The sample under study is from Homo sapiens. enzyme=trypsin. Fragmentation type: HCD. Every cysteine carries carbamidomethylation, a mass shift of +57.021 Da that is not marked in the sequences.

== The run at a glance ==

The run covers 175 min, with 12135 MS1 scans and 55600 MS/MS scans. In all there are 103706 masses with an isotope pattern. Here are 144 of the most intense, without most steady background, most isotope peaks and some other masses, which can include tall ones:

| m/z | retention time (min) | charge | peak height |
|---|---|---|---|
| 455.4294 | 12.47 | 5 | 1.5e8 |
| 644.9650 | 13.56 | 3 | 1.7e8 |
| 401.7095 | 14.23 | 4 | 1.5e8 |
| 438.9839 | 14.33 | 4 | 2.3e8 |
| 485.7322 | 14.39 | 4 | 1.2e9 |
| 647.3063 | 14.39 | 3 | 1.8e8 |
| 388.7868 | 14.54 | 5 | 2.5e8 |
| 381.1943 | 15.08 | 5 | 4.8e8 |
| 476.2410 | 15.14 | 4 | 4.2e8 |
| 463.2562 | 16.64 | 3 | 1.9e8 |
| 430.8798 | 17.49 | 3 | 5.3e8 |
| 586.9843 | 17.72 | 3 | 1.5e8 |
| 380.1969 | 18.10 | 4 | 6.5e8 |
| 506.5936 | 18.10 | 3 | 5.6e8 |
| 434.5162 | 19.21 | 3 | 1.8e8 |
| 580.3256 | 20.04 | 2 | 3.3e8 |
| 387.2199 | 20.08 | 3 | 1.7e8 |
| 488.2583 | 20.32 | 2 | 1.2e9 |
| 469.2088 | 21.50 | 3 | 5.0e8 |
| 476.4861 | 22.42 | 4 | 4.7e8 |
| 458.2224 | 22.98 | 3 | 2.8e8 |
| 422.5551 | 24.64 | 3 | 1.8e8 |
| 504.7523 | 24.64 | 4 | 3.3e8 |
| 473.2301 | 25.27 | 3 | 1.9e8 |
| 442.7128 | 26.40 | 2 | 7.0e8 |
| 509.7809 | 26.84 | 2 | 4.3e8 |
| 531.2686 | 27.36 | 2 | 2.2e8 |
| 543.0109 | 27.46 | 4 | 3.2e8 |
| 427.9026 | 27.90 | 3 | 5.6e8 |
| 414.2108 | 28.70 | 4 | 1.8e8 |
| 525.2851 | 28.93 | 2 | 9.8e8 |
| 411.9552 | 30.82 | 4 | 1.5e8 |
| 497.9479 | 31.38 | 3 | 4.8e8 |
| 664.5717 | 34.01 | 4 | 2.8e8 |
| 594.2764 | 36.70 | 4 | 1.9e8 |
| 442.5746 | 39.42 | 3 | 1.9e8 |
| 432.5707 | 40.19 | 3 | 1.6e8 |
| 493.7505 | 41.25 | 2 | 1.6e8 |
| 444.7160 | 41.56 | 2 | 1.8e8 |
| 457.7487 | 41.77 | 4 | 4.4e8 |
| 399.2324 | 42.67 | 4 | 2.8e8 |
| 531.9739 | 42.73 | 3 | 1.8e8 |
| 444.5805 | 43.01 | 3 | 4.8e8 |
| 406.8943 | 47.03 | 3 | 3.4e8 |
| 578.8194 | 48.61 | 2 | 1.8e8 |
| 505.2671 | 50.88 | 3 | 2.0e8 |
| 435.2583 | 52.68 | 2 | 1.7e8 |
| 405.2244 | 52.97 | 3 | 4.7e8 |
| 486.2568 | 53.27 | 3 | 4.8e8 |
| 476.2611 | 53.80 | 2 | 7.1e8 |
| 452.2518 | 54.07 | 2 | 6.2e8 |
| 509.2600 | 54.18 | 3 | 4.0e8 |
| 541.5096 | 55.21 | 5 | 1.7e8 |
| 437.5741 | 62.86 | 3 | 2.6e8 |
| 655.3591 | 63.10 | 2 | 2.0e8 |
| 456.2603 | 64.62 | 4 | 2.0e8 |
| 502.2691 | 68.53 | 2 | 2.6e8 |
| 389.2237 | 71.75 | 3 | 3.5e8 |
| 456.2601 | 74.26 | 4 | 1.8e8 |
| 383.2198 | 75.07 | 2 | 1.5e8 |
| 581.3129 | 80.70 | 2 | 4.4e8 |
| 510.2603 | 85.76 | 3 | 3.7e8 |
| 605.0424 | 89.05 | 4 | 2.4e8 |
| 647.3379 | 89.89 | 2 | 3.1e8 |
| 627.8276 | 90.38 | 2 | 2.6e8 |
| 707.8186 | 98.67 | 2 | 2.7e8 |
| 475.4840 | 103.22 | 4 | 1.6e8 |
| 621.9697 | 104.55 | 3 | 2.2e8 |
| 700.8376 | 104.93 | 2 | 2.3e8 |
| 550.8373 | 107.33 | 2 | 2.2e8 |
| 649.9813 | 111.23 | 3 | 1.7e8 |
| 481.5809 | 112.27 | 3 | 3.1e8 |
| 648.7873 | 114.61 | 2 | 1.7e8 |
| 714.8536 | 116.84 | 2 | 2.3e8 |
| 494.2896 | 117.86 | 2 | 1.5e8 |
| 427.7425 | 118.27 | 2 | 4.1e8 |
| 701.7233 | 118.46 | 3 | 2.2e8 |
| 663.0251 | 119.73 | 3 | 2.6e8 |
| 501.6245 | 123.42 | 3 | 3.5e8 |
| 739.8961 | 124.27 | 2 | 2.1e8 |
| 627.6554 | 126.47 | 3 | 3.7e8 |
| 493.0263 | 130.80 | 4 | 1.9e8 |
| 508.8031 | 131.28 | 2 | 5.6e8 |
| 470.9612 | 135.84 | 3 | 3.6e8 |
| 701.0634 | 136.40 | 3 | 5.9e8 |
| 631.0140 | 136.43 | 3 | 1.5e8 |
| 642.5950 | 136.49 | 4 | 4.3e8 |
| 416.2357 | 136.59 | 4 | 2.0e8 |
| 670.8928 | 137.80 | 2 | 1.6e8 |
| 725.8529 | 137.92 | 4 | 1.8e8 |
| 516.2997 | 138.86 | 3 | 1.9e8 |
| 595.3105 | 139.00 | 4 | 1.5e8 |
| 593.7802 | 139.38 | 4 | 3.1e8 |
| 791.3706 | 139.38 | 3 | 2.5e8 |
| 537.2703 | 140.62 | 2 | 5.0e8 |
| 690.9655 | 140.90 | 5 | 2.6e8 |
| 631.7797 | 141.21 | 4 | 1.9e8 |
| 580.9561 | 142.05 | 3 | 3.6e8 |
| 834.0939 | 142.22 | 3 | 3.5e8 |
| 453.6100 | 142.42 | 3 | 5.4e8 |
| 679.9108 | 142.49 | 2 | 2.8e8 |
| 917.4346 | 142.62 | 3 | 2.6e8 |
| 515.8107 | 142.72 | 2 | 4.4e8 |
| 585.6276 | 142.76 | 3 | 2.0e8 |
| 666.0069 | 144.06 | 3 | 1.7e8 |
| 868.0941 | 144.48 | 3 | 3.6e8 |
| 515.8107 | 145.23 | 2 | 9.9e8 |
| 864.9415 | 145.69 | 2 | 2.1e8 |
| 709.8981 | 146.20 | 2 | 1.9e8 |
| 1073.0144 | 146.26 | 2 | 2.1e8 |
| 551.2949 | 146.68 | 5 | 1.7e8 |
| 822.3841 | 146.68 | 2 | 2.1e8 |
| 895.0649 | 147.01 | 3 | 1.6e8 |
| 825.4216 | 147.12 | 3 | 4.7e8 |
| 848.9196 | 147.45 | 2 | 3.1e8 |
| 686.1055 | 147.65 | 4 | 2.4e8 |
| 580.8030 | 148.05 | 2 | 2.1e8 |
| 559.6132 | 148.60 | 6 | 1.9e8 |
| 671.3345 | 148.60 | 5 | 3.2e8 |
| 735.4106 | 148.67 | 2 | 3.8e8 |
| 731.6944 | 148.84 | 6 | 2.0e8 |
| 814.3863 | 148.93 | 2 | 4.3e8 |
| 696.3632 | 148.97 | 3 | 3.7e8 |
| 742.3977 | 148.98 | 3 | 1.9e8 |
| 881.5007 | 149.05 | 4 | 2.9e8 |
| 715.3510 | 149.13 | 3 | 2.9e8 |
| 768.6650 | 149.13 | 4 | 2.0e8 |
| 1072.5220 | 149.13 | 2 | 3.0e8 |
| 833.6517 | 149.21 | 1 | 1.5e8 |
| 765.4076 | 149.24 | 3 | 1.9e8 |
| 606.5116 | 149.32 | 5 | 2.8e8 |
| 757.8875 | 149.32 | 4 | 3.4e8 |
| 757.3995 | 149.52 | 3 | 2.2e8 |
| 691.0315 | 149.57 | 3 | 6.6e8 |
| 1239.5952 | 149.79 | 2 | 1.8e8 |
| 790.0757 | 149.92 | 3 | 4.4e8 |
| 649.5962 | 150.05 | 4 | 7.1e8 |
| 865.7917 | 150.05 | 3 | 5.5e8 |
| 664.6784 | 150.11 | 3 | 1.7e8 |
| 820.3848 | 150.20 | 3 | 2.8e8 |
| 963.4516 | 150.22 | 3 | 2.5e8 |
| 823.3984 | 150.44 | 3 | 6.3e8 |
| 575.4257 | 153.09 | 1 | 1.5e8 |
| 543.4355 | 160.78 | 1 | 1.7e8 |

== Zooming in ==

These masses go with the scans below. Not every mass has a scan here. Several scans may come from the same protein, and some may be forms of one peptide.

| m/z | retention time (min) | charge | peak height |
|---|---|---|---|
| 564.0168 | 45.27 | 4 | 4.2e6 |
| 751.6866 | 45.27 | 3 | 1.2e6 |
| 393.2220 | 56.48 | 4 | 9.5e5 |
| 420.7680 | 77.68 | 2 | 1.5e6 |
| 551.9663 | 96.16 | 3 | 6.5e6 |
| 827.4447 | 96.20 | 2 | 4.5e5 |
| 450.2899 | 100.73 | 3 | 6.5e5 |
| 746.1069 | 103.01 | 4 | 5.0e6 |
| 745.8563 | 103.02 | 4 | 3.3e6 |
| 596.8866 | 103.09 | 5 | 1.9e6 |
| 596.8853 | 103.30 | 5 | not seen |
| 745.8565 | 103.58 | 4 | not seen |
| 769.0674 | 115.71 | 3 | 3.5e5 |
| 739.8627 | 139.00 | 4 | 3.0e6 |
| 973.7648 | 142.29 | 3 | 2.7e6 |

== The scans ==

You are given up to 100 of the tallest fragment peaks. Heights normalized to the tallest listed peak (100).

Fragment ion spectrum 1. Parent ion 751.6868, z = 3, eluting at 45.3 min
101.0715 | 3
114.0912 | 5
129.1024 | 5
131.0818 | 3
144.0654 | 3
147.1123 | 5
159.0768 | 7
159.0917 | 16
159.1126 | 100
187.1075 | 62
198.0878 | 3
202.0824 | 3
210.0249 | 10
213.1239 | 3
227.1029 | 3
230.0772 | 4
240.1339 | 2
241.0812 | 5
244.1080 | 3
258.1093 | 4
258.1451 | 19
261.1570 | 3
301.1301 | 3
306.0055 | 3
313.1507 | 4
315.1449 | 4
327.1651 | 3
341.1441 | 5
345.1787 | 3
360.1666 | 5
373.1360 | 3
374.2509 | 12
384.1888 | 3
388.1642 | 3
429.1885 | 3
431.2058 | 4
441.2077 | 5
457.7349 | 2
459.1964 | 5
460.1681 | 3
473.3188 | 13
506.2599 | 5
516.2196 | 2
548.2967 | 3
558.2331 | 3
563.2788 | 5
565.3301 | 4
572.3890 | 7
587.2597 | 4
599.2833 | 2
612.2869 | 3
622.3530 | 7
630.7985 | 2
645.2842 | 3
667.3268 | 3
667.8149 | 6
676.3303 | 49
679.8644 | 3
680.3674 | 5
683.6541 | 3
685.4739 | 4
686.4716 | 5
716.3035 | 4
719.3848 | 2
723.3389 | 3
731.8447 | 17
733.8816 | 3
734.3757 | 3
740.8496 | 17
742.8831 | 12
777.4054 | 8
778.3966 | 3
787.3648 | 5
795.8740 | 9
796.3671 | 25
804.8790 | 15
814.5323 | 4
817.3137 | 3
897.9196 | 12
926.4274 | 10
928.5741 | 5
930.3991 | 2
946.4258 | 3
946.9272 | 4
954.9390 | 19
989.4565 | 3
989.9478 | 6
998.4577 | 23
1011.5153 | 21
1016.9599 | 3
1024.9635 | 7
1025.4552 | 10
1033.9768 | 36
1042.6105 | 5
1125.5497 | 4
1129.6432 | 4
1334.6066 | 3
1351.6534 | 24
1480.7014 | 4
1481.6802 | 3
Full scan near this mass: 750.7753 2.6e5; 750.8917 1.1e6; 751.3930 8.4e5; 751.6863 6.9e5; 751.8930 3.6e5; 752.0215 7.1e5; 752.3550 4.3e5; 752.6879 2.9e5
Interpretation: SVASGGWQEPENPHTQRMNK - near certain, 99%
From: Dynactin subunit 4 (DCTN4, Q9UJW0)
Matched peaks: immonium Q 101.0715; y1-H2O 129.1024; y2 2+ 131.0818; y1 147.1123; int AS 159.0768; immonium W 159.0917; a2 159.1126; b2 187.1075; int SGG 202.0824; int EP 227.1029; b3-H2O 240.1339; int GW 244.1080; int QE 258.1093; b3 258.1451; y2 261.1570; int GGW 301.1301; int WQ 315.1449; b4-H2O 327.1651; int PEN 341.1441; b4 345.1787; b5-H2O 384.1888; int SGGW 388.1642; int GGWQ 429.1885; b6-H2O 441.2077; y7 2+ 457.7349; y8 2+ 506.2599; y4 548.2967; y9 2+ 563.2788; y11-H2O 2+ 667.3268; y11-NH3 2+ 667.8149; y11 2+ 676.3303; y12-H2O 2+ 731.8447; y12 2+ 740.8496; y6 777.4054; y13-H2O 2+ 795.8740; y13-NH3 2+ 796.3671; y13 2+ 804.8790; y14 2+ 897.9196; y15 2+ 926.4274; y16-NH3 2+ 946.4258; y16-NH3 2+ isotope 946.9272; y16 2+ 954.9390; y17-H2O 2+ 989.4565; y17-NH3 2+ 989.9478; y17 2+ 998.4577; y8 1011.5153; y18-H2O 2+ 1024.9635; y18-NH3 2+ 1025.4552; y18 2+ 1033.9768; y9 1125.5497; y11-NH3 1334.6066; y11 1351.6534; y12 1480.7014

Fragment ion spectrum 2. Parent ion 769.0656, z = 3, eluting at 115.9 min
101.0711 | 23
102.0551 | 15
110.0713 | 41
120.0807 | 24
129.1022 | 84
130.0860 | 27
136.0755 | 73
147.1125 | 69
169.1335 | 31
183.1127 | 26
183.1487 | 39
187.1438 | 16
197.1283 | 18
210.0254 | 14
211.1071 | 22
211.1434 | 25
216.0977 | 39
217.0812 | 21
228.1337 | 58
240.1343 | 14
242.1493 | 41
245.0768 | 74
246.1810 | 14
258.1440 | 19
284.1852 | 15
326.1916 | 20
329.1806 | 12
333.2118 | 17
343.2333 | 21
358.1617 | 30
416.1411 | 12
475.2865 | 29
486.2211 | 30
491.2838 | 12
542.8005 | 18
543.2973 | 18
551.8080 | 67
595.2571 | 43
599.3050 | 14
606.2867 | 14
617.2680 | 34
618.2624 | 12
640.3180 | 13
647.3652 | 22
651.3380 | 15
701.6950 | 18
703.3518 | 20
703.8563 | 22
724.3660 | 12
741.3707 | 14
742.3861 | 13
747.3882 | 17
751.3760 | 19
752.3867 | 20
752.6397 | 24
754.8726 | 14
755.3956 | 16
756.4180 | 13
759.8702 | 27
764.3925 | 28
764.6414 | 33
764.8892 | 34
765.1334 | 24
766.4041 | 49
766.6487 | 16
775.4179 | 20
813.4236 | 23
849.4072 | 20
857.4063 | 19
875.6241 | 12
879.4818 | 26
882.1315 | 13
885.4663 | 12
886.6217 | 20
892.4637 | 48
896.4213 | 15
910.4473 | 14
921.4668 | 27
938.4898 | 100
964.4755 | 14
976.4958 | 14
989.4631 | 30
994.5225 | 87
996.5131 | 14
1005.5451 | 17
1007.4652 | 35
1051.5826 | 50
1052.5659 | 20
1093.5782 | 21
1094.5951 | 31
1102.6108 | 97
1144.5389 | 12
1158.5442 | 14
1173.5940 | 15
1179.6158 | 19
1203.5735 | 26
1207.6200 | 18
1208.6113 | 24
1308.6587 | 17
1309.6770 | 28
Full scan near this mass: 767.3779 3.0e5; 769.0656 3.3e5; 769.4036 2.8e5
Interpretation: YDALKEEASPVPLTSNVGSTVK - very likely, 90%
From: Synergin gamma (SYNRG, Q9UMZ2)
Matched peaks: immonium E 102.0551; y1-H2O 129.1022; y1-NH3 130.0860; immonium Y 136.0755; y1 147.1125; y2 246.1810; y5 491.2838; y11-H2O 2+ 542.8005; y11-NH3 2+ 543.2973; y11 2+ 551.8080; b7 849.4072; y9 892.4637; b9-H2O 989.4631; y10 1005.5451; b9 1007.4652; y11 1102.6108; b11 1203.5735

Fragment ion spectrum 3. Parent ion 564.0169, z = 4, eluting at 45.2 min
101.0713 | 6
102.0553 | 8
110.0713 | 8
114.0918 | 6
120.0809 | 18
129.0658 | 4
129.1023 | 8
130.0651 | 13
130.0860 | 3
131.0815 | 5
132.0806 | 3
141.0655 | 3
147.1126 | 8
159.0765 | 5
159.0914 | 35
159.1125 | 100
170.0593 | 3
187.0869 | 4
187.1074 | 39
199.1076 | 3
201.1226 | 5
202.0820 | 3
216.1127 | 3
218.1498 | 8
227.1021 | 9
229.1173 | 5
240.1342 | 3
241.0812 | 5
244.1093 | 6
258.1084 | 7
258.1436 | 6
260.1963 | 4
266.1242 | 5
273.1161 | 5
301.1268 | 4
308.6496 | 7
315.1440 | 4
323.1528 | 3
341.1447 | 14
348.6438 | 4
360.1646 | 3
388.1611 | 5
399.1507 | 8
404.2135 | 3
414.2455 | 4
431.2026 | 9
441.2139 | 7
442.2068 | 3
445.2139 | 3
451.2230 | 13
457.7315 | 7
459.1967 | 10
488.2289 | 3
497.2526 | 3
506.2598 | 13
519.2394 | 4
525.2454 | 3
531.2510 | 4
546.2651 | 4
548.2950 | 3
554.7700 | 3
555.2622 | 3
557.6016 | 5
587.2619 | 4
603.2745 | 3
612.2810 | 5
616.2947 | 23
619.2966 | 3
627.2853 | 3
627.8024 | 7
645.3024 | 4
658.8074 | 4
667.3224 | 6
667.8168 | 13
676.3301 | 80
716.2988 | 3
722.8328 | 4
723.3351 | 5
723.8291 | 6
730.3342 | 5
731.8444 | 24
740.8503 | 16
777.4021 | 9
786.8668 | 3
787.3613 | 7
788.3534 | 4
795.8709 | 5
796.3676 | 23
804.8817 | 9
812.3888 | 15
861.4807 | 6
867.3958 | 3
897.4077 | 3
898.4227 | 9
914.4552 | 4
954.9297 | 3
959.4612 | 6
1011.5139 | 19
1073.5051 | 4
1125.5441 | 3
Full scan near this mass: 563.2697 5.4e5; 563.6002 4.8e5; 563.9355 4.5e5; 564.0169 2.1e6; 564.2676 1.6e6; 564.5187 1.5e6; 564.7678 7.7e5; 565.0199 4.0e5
Same neutral mass as scan 1, in a different charge state and at about the same time. The peaks in common include that scan's y7 2+, y8, y8 2+, y9, y11 2+, y12 2+, y13 2+ and y16 2+.
Interpretation: SVASGGWQEPENPHTQRMNK - near certain, 99%
From: Dynactin subunit 4 (DCTN4, Q9UJW0)
Matched peaks: immonium Q 101.0713; immonium E 102.0553; immonium H 110.0713; y1-H2O 129.1023; y1-NH3 130.0860; y2 2+ 131.0815; int AS-H2O 141.0655; y1 147.1126; int AS 159.0765; immonium W 159.0914; a2 159.1125; b2 187.1074; int EP-CO 199.1076; int SGG 202.0820; int GW-CO 216.1127; int EP 227.1021; b3-H2O 240.1342; int GW 244.1093; int QE 258.1084; b3 258.1436; int GGW 301.1268; int WQ 315.1440; int PEN 341.1447; int SGGW 388.1611; b6-H2O 441.2139; y11 3+ 451.2230; y7 2+ 457.7315; y8-H2O 2+ 497.2526; y8 2+ 506.2598; y4 548.2950; y9-NH3 2+ 554.7700; y10-NH3 2+ 619.2966; b7-H2O 627.2853; y10 2+ 627.8024; b7 645.3024; y11-H2O 2+ 667.3224; y11-NH3 2+ 667.8168; y11 2+ 676.3301; y12-H2O 2+ 731.8444; y12 2+ 740.8503; y6 777.4021; y13-H2O 2+ 795.8709; y13-NH3 2+ 796.3676; y13 2+ 804.8817; y7 914.4552; y16 2+ 954.9297; y8 1011.5139; y9 1125.5441

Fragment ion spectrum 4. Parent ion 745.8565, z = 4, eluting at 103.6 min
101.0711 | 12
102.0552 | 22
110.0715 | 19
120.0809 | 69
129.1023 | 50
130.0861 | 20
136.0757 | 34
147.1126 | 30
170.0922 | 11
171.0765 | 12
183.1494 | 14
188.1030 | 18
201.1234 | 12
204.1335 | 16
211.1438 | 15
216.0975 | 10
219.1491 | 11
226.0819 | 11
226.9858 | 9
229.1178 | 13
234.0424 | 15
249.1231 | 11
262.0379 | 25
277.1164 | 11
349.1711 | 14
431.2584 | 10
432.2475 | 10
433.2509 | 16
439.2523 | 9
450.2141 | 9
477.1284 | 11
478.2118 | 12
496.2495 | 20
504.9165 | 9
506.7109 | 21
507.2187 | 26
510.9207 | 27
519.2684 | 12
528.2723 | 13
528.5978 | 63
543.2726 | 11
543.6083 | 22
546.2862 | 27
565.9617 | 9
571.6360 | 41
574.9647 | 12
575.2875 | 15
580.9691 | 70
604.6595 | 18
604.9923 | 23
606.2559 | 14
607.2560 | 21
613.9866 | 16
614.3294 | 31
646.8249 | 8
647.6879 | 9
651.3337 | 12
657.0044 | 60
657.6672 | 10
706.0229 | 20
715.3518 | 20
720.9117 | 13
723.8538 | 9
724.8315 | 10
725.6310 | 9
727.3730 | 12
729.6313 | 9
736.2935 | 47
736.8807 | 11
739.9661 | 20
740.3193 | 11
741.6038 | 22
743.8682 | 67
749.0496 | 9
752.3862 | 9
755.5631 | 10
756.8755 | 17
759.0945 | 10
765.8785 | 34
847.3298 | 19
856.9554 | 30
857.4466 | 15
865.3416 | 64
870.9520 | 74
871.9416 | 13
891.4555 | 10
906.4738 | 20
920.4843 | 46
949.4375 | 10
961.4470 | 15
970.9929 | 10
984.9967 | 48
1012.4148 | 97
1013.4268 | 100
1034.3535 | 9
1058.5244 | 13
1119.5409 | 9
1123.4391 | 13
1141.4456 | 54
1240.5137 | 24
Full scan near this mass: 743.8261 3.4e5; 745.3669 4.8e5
Interpretation: VFYREGAQANRHTPLVEFEEEESDK - near certain, 99%
From: Methylcrotonoyl-CoA carboxylase subunit alpha, mitochondrial (MCCC1, Q96RQ3)
Matched peaks: immonium Q 101.0711; immonium E 102.0552; immonium H 110.0715; immonium F 120.0809; y1-H2O 129.1023; y1-NH3 130.0861; immonium Y 136.0757; y1 147.1126; int PL-CO 183.1494; int VE-CO 201.1234; int PL 211.1438; a2 219.1491; int VE 229.1178; int EF-CO 249.1231; int EF 277.1164; y3 349.1711; int PLVE 439.2523; y4 478.2118; y8 2+ 506.7109; b13 3+ 510.9207; b14 3+ 543.2726; b14 3+ isotope 543.6083; b15 3+ 580.9691; y5 607.2560; b16 3+ 613.9866; b11 2+ 646.8249; b17 3+ 657.0044; b18 3+ 706.0229; b12 2+ 715.3518; y6 736.2935; parent-NH3 4+ 741.6038; b19 3+ 749.0496; b6 752.3862; b13-H2O 2+ 756.8755; b13 2+ 765.8785; y7-H2O 847.3298; y7 865.3416; b15 2+ 870.9520; b16 2+ 920.4843; b17 2+ 984.9967; y8 1012.4148; y8 isotope 1013.4268; b18 2+ 1058.5244; b10-NH3 1119.5409; y9-H2O 1123.4391; y9 1141.4456; y10 1240.5137

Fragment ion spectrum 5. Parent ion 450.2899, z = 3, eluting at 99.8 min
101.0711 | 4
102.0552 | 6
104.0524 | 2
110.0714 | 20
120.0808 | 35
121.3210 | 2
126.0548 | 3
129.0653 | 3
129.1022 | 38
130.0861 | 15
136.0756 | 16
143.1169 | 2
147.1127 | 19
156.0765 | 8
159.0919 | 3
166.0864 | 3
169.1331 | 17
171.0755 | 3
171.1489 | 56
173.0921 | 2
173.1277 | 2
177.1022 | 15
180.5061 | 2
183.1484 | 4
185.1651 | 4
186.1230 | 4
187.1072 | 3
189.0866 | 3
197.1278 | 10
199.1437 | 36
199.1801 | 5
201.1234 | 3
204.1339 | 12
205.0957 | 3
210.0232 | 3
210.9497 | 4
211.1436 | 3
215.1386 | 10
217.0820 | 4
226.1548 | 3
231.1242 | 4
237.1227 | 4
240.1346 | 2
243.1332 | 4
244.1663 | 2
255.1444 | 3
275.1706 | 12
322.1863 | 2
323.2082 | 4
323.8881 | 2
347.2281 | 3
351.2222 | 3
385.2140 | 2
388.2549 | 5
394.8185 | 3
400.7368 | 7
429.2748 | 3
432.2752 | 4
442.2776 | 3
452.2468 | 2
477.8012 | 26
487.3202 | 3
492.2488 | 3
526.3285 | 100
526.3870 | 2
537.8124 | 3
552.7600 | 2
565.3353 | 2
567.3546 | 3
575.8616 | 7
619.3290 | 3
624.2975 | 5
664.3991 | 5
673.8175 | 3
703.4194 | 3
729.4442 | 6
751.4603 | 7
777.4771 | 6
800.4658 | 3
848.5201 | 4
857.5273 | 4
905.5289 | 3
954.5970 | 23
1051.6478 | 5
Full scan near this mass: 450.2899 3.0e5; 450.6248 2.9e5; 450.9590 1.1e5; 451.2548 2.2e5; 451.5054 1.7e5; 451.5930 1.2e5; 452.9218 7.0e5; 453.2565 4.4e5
Interpretation: VVVPPKELVLAGK - near certain, 99%
From: Dynactin subunit 4 (DCTN4, Q9UJW0)
Matched peaks: int AG-CO 101.0711; immonium E 102.0552; int AG 129.0653; y1-H2O 129.1022; y1-NH3 130.0861; y1 147.1127; int VP-CO 169.1331; a2 171.1489; y2-H2O 186.1230; y2-NH3 187.1072; int VP 197.1278; b2 199.1437; y2 204.1339; int EL-CO 215.1386; int PK 226.1548; int EL 243.1332; y5 2+ 244.1663; y3 275.1706; int PPK 323.2082; y10 3+ 351.2222; y4 388.2549; y8 2+ 429.2748; int PPKE 452.2468; y9 2+ 477.8012; y5 487.3202; y10 2+ 526.3285; int PPKEL 565.3353; y11-NH3 2+ 567.3546; y11 2+ 575.8616; int PPKELV 664.3991; y7 729.4442; y9 954.5970; y10 1051.6478

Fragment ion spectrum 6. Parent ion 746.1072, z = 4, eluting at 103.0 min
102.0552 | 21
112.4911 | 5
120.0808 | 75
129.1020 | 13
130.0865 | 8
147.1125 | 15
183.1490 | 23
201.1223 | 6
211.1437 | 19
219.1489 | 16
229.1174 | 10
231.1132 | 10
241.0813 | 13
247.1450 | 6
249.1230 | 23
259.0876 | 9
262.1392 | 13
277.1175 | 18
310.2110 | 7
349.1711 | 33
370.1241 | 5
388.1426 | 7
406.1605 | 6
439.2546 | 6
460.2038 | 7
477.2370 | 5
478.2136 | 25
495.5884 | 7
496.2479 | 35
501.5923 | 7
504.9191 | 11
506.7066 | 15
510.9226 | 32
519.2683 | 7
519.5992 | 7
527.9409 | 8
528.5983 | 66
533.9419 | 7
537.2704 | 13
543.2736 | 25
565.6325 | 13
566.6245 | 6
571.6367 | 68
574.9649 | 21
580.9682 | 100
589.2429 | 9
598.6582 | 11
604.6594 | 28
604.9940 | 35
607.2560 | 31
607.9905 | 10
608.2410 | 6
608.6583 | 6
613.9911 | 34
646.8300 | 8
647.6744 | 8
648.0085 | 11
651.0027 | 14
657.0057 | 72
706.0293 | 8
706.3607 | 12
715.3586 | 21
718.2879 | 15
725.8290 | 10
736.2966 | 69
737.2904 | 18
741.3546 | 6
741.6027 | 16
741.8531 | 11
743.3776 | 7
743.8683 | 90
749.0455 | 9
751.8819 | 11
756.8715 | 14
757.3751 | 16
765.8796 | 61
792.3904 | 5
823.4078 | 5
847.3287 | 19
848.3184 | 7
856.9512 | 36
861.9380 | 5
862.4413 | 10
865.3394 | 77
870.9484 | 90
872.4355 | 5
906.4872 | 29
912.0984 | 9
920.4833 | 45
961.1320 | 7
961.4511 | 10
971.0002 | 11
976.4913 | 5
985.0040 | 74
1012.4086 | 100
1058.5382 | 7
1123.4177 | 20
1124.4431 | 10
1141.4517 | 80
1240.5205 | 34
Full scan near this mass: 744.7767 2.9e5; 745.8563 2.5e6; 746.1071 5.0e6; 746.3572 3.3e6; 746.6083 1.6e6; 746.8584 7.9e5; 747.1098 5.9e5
Interpretation: VFYREGAQANRHTPLVEFEEEESDK via the M+1 peak - near certain, 99%
From: Methylcrotonoyl-CoA carboxylase subunit alpha, mitochondrial (MCCC1, Q96RQ3)
Matched peaks: immonium E 102.0552; immonium F 120.0808; y1-H2O 129.1020; y1-NH3 130.0865; y1 147.1125; int PL-CO 183.1490; int VE-CO 201.1223; int PL 211.1437; a2 219.1489; int VE 229.1174; b2 247.1450; int EF-CO 249.1230; y2 262.1392; int EF 277.1175; int PLV 310.2110; y3 349.1711; int EFE 406.1605; int PLVE 439.2546; y4-H2O 460.2038; b12 3+ 477.2370; y4 478.2136; y8 2+ 506.7066; b13 3+ 510.9226; b14 3+ 543.2736; b15 3+ 580.9682; y5-H2O 589.2429; y5 607.2560; b16 3+ 613.9911; b11 2+ 646.8300; b17 3+ 657.0057; b18 3+ 706.0293; b18 3+ isotope 706.3607; b12 2+ 715.3586; y6-H2O 718.2879; y12 2+ 725.8290; y6 736.2966; parent-H2O 4+ 741.3546; parent-NH3 4+ 741.6027; parent-NH3 4+ isotope 741.8531; b19 3+ 749.0455; b13-H2O 2+ 756.8715; b13-H2O 2+ isotope 757.3751; b13 2+ 765.8796; b7 823.4078; y7-H2O 847.3287; y7-NH3 848.3184; b15-H2O 2+ 861.9380; b15-NH3 2+ 862.4413; y7 865.3394; b15 2+ 870.9484; y23 3+ 912.0984; b16 2+ 920.4833; b17-NH3 2+ 976.4913; b17 2+ 985.0040; y8 1012.4086; b18 2+ 1058.5382; y9 1141.4517; y10 1240.5205

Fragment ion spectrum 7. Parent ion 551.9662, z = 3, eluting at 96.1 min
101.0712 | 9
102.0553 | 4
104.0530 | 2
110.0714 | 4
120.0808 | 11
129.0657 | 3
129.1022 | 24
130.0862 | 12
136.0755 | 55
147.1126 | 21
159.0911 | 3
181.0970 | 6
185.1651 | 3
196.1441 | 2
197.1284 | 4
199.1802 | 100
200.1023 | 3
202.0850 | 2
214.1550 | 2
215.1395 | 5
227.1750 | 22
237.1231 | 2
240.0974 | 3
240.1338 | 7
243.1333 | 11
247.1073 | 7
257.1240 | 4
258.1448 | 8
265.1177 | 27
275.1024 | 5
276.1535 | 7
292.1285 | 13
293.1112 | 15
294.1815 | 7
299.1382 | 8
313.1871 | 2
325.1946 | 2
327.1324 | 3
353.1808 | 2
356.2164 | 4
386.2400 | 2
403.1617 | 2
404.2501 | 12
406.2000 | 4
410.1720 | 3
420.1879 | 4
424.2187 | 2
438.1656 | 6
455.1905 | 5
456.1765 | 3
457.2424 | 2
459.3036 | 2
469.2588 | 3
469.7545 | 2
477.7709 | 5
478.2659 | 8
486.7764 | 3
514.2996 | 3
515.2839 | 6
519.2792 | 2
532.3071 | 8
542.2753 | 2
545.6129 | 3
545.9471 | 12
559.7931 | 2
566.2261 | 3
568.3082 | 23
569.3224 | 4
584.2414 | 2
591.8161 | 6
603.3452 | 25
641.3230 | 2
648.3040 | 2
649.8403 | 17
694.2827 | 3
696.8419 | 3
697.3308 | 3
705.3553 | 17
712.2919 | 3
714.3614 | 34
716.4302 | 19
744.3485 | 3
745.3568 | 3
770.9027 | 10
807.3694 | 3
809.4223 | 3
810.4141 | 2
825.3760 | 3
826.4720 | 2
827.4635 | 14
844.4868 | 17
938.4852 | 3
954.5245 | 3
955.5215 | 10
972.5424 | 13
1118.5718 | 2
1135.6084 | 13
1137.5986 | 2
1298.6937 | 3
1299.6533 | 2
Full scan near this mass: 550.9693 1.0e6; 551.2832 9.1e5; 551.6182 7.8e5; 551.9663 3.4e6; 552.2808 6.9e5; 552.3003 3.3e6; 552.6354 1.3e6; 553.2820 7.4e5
Interpretation: LIEYYQQLAQKEK - near certain, 99%
From: Dynactin subunit 4 (DCTN4, Q9UJW0)
Matched peaks: immonium Q 101.0712; immonium E 102.0553; y1-H2O 129.1022; y1-NH3 130.0862; immonium Y 136.0755; y1 147.1126; a2 199.1802; int AQ 200.1023; int IE-CO 215.1395; b2 227.1750; int IE 243.1333; int QQ 257.1240; y2-H2O 258.1448; int EY-CO 265.1177; int EY-H2O 275.1024; y2 276.1535; int YQ 292.1285; int EY 293.1112; int YY-CO 299.1382; int QLA 313.1871; int YY 327.1324; b3 356.2164; y3-H2O 386.2400; y3 404.2501; int IEY 406.2000; int YQQ 420.1879; int EYY-H2O 438.1656; int YYQ 455.1905; int EYY 456.1765; int AQKE 457.2424; y8-H2O 2+ 477.7709; y8-NH3 2+ 478.2659; y8 2+ 486.7764; y4-H2O 514.2996; y4-NH3 515.2839; b4 519.2792; y4 532.3071; y9-NH3 2+ 559.7931; y9 2+ 568.3082; y5 603.3452; y10-NH3 2+ 641.3230; y10 2+ 649.8403; y11-H2O 2+ 705.3553; y11 2+ 714.3614; y6 716.4302; y12 2+ 770.9027; y7-H2O 826.4720; y7-NH3 827.4635; y7 844.4868; y8-NH3 955.5215; y8 972.5424; y9 1135.6084

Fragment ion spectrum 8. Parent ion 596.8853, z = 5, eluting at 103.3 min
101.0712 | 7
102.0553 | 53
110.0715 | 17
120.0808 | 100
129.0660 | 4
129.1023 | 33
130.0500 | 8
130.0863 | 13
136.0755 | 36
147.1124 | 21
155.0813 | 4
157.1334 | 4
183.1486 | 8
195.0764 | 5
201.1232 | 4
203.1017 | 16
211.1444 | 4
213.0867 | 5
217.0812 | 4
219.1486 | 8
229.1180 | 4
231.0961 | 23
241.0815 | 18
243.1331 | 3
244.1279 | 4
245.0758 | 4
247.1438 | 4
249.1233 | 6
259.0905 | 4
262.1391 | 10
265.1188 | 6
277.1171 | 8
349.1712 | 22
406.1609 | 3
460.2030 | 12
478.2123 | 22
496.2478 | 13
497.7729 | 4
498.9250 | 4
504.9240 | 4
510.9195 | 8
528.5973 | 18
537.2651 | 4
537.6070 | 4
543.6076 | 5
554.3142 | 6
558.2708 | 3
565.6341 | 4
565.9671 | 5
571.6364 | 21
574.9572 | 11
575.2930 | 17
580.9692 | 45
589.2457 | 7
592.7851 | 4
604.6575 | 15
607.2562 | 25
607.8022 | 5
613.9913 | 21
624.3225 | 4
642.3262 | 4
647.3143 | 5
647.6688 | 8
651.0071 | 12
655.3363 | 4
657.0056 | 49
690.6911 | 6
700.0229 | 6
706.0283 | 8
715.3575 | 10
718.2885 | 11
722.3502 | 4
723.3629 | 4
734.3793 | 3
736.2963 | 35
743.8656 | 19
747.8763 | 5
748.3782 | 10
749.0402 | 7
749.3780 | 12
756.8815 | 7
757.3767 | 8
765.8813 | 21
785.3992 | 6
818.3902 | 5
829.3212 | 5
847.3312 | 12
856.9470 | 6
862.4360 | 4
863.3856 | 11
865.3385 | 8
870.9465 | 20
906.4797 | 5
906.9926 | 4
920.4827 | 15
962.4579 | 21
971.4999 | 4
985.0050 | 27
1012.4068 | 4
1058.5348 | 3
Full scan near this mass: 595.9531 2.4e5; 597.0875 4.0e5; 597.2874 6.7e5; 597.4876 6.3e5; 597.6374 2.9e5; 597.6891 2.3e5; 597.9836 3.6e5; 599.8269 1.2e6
Same neutral mass as scan 4, in a different charge state and at about the same time. Shared peaks include that scan's b19 3+, y1, y3, y4, y5, y6, y7 and y8.
Interpretation: VFYREGAQANRHTPLVEFEEEESDK - near certain, 99%
From: Methylcrotonoyl-CoA carboxylase subunit alpha, mitochondrial (MCCC1, Q96RQ3)
Matched peaks: immonium Q 101.0712; immonium E 102.0553; immonium H 110.0715; immonium F 120.0808; int GA 129.0660; y1-H2O 129.1023; y1-NH3 130.0863; immonium Y 136.0755; y1 147.1124; int PL-CO 183.1486; int VE-CO 201.1232; int PL 211.1444; int ES 217.0812; a2 219.1486; int VE 229.1180; y4-NH3 2+ 231.0961; int EE-H2O 241.0815; y2-H2O 244.1279; b2 247.1438; int EF-CO 249.1233; int EE 259.0905; y2 262.1391; int EF 277.1171; y3 349.1712; int EFE 406.1609; y4-H2O 460.2030; y4 478.2123; b13 3+ 510.9195; b15 3+ 580.9692; y5-H2O 589.2457; y5 607.2562; b16 3+ 613.9913; b17 3+ 657.0056; b18 3+ 706.0283; b12 2+ 715.3575; y6-H2O 718.2885; y6 736.2963; b19 3+ 749.0402; b19 3+ isotope 749.3780; b13-H2O 2+ 756.8815; b13-H2O 2+ isotope 757.3767; b13 2+ 765.8813; y7-H2O 847.3312; b15-NH3 2+ 862.4360; y7 865.3385; b15 2+ 870.9465; b16 2+ 920.4827; b17 2+ 985.0050; y8 1012.4068; b18 2+ 1058.5348

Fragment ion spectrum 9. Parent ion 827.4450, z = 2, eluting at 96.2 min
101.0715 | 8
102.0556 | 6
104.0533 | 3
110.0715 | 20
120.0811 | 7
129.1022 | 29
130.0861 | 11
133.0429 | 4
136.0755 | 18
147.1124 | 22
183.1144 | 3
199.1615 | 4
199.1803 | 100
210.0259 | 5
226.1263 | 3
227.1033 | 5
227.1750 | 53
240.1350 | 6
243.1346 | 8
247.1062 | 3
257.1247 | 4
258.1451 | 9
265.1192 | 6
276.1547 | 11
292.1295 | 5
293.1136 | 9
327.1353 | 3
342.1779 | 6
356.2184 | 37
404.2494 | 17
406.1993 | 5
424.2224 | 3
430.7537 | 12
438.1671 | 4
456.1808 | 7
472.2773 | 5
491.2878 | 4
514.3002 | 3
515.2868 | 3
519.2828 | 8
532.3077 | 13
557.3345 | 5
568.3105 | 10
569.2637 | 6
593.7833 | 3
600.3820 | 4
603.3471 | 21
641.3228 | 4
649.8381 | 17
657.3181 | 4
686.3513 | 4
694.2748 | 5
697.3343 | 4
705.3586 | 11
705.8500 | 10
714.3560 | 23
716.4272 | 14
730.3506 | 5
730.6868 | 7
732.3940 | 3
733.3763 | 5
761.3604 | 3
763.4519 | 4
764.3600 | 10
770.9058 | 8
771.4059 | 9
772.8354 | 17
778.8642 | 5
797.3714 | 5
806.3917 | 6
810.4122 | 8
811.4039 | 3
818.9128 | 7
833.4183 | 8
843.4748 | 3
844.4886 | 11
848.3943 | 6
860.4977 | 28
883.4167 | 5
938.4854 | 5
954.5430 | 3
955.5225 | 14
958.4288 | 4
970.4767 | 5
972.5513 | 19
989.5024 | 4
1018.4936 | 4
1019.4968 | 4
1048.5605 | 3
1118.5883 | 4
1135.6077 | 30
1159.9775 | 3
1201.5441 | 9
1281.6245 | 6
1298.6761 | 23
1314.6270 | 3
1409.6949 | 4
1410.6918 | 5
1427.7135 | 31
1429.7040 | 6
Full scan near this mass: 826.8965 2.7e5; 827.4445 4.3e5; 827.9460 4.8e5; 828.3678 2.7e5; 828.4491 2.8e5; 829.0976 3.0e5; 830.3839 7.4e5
Same neutral mass as scan 7, in a different charge state and at about the same time. The peaks in common include scan 7's y6, y7, y8, y9, y9 2+, y10 2+, y11 2+ and y12 2+.
Interpretation: LIEYYQQLAQKEK - near certain, 99%
From: Dynactin subunit 4 (DCTN4, Q9UJW0)
Matched peaks: immonium Q 101.0715; immonium E 102.0556; y1-H2O 129.1022; y1-NH3 130.0861; immonium Y 136.0755; y1 147.1124; a2 199.1803; b2 227.1750; int IE 243.1346; int QQ 257.1247; y2-H2O 258.1451; int EY-CO 265.1192; y2 276.1547; int YQ 292.1295; int EY 293.1136; int YY 327.1353; b3 356.2184; y3 404.2494; int IEY 406.1993; a4 491.2878; y4-H2O 514.3002; y4-NH3 515.2868; b4 519.2828; y4 532.3077; y9 2+ 568.3105; int IEYY 569.2637; y5 603.3471; y10-NH3 2+ 641.3228; y10 2+ 649.8381; y11-H2O 2+ 705.3586; y11-NH3 2+ 705.8500; y11 2+ 714.3560; y6 716.4272; y12 2+ 770.9058; y12 2+ isotope 771.4059; b6 810.4122; y7 844.4886; y8-H2O 954.5430; y8-NH3 955.5225; y8 972.5513; y9-NH3 1118.5883; y9 1135.6077; y10 1298.6761; y11-H2O 1409.6949; y11-NH3 1410.6918; y11 1427.7135

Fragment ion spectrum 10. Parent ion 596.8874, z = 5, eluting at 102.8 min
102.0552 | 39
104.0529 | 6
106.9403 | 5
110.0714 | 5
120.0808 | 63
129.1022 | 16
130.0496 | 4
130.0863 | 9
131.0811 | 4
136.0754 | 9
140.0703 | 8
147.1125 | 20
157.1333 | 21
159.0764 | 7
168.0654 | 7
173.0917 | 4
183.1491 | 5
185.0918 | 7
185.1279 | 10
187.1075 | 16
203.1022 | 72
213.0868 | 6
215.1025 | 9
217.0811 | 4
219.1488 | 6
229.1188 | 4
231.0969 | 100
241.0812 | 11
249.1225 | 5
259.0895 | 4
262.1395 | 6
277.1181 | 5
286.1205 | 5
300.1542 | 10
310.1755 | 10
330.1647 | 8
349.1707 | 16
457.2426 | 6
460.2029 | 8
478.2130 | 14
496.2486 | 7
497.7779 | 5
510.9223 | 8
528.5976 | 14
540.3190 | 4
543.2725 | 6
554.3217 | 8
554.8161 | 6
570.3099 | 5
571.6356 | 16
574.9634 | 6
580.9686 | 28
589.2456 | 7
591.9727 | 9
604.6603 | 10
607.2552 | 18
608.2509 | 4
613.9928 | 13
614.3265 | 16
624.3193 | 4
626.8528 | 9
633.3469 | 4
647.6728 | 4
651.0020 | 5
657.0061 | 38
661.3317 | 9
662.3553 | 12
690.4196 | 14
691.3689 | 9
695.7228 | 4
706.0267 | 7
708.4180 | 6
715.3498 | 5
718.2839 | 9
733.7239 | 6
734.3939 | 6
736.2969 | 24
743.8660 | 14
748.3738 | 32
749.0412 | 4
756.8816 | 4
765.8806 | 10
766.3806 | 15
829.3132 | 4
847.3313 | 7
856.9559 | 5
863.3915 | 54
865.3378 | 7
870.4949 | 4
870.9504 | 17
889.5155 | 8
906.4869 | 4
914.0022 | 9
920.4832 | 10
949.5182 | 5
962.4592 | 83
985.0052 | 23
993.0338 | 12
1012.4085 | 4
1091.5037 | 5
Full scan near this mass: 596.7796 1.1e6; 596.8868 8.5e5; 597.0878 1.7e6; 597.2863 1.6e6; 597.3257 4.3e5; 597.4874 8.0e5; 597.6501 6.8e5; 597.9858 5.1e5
Same neutral mass as scan 4, in a different charge state. The peaks in common include scan 4's b19 3+, y1, y3, y4, y5, y6, y7 and y8.
Interpretation: VFYREGAQANRHTPLVEFEEEESDK - near certain, 98%
From: Methylcrotonoyl-CoA carboxylase subunit alpha, mitochondrial (MCCC1, Q96RQ3)
Matched peaks: immonium E 102.0552; immonium H 110.0714; immonium F 120.0808; y1-H2O 129.1022; y1-NH3 130.0863; immonium Y 136.0754; y1 147.1125; a2 219.1488; y4-NH3 2+ 231.0969; y2 262.1395; y3 349.1707; y4-H2O 460.2029; y4 478.2130; b13 3+ 510.9223; b14 3+ 543.2725; b15 3+ 580.9686; y5-H2O 589.2456; y5 607.2552; b16 3+ 613.9928; b16 3+ isotope 614.3265; b17 3+ 657.0061; b18 3+ 706.0267; b12 2+ 715.3498; y6-H2O 718.2839; y6 736.2969; b19 3+ 749.0412; b13-H2O 2+ 756.8816; b13 2+ 765.8806; b13 2+ isotope 766.3806; y7-H2O 847.3313; y7 865.3378; b15 2+ 870.9504; b16 2+ 920.4832; b17 2+ 985.0052; y8 1012.4085

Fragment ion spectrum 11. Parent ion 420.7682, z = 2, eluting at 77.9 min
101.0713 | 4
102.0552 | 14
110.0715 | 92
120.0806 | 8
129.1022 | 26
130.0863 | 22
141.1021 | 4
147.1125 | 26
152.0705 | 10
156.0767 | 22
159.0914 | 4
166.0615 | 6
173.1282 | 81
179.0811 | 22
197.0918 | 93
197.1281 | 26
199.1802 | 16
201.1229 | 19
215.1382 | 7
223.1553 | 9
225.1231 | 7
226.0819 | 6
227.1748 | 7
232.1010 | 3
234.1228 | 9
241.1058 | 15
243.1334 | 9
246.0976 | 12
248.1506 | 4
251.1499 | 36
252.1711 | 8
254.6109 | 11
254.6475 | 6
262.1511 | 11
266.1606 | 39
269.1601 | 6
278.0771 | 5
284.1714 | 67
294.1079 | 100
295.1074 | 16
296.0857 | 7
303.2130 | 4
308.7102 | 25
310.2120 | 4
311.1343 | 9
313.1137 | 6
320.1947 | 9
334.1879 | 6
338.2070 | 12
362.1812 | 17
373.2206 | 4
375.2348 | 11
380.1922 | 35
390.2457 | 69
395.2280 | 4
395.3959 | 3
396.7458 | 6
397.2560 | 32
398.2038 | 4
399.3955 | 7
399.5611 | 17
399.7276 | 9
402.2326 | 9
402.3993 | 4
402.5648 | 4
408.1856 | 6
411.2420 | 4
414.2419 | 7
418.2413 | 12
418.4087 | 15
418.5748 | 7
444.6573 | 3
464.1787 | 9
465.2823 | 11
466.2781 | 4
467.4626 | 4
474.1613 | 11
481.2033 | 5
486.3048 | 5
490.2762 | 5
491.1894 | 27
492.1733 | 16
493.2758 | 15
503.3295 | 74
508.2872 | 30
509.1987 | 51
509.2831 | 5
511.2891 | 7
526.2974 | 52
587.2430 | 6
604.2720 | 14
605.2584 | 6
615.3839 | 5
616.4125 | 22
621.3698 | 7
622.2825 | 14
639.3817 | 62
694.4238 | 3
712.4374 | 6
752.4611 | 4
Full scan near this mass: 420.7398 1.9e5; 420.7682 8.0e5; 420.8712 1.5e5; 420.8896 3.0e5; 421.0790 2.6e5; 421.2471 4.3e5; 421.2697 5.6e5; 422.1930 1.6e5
Interpretation: (-17.03)-QLLLSRK - very likely, 95%
From: Methylcrotonoyl-CoA carboxylase subunit alpha, mitochondrial (MCCC1, Q96RQ3) (or a close relative)
Matched peaks: immonium Q 101.0713; y1-H2O 129.1022; y1-NH3 130.0863; y1 147.1125; a2 197.1281; b2 225.1231; y4 2+ 252.1711; y2 303.2130; y5 2+ 308.7102; a3 310.2120; b3-H2O 320.1947; b3 338.2070; y3-NH3 373.2206; y3 390.2457; y4-NH3 486.3048; y4 503.3295; y5 616.4125; b6 694.4238

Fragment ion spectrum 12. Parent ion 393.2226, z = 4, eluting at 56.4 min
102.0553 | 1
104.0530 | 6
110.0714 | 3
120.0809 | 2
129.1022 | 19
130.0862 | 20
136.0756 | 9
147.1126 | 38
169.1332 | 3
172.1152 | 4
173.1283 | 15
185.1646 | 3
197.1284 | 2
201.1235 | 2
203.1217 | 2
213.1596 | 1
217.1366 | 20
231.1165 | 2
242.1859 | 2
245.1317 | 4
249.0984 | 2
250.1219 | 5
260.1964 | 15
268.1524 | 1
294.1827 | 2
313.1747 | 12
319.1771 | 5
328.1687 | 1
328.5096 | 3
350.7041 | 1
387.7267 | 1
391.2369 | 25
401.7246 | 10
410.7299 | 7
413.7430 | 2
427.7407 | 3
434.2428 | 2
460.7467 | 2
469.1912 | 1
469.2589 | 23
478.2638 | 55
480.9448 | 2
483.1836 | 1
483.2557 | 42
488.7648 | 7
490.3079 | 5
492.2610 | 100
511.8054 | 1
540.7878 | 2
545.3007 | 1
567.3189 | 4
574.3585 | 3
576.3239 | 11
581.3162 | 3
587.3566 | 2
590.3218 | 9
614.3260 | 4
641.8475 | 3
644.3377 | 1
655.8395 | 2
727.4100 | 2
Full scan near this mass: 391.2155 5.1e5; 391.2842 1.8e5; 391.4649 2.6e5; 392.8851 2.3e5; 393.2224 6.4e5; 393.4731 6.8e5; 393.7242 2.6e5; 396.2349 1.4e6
Interpretation: EHARRIGYPVMIK - near certain, 99%
From: Methylcrotonoyl-CoA carboxylase subunit alpha, mitochondrial (MCCC1, Q96RQ3)
Matched peaks: a1 102.0553; immonium M 104.0530; immonium H 110.0714; y1-H2O 129.1022; y1-NH3 130.0862; immonium Y 136.0756; y1 147.1126; int PV-CO 169.1332; int PV 197.1284; int VM-CO 203.1217; int MI-CO 217.1366; int VM 231.1165; y2-H2O 242.1859; int MI 245.1317; b2-H2O 249.0984; y2 260.1964; y5 2+ 294.1827; int PVM 328.1687; b8 3+ 328.5096; y3 391.2369; b7-H2O 2+ 401.7246; b7 2+ 410.7299; y12 3+ 480.9448; b8-H2O 2+ 483.2557; y4 490.3079; b8 2+ 492.2610; b9 2+ 540.7878; b10-H2O 2+ 581.3162; y5 587.3566; b10 2+ 590.3218; b11 2+ 655.8395

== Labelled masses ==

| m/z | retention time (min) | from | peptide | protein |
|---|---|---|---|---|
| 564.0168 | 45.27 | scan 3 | SVASGGWQEPENPHTQRMNK | DCTN4 |
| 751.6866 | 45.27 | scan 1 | SVASGGWQEPENPHTQRMNK | DCTN4 |
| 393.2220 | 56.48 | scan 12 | EHARRIGYPVMIK | MCCC1 |
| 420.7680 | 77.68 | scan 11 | (-17.03)-QLLLSRK | MCCC1 (or a close relative) |
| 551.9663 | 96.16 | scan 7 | LIEYYQQLAQKEK | DCTN4 |
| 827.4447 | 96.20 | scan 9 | LIEYYQQLAQKEK | DCTN4 |
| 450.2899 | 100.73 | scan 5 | VVVPPKELVLAGK | DCTN4 |
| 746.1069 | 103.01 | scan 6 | VFYREGAQANRHTPLVEFEEEESDK via the M+1 peak | MCCC1 |
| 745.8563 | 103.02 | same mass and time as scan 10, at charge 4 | VFYREGAQANRHTPLVEFEEEESDK | MCCC1 |
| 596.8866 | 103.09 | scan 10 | VFYREGAQANRHTPLVEFEEEESDK | MCCC1 |
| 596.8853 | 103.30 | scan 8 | VFYREGAQANRHTPLVEFEEEESDK | MCCC1 |
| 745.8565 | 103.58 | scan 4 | VFYREGAQANRHTPLVEFEEEESDK | MCCC1 |
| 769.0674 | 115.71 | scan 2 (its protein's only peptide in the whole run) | YDALKEEASPVPLTSNVGSTVK | SYNRG (rests on one peptide) |
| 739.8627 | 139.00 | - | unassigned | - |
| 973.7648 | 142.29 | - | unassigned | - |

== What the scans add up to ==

- Scans 1, 3, 5, 7 and 9: 3 peptides of Dynactin subunit 4 (DCTN4, Q9UJW0). These scans cover residues 127-159 and 358-370 of its 460 residues.
- Scans 4, 6, 8, 10, 11 and 12: 3 peptides of Methylcrotonoyl-CoA carboxylase subunit alpha, mitochondrial (MCCC1, Q96RQ3). These scans cover residues 193-205, 495-501 and 697-721 of its 725 residues. 1 of the peptides could also come from a close relative.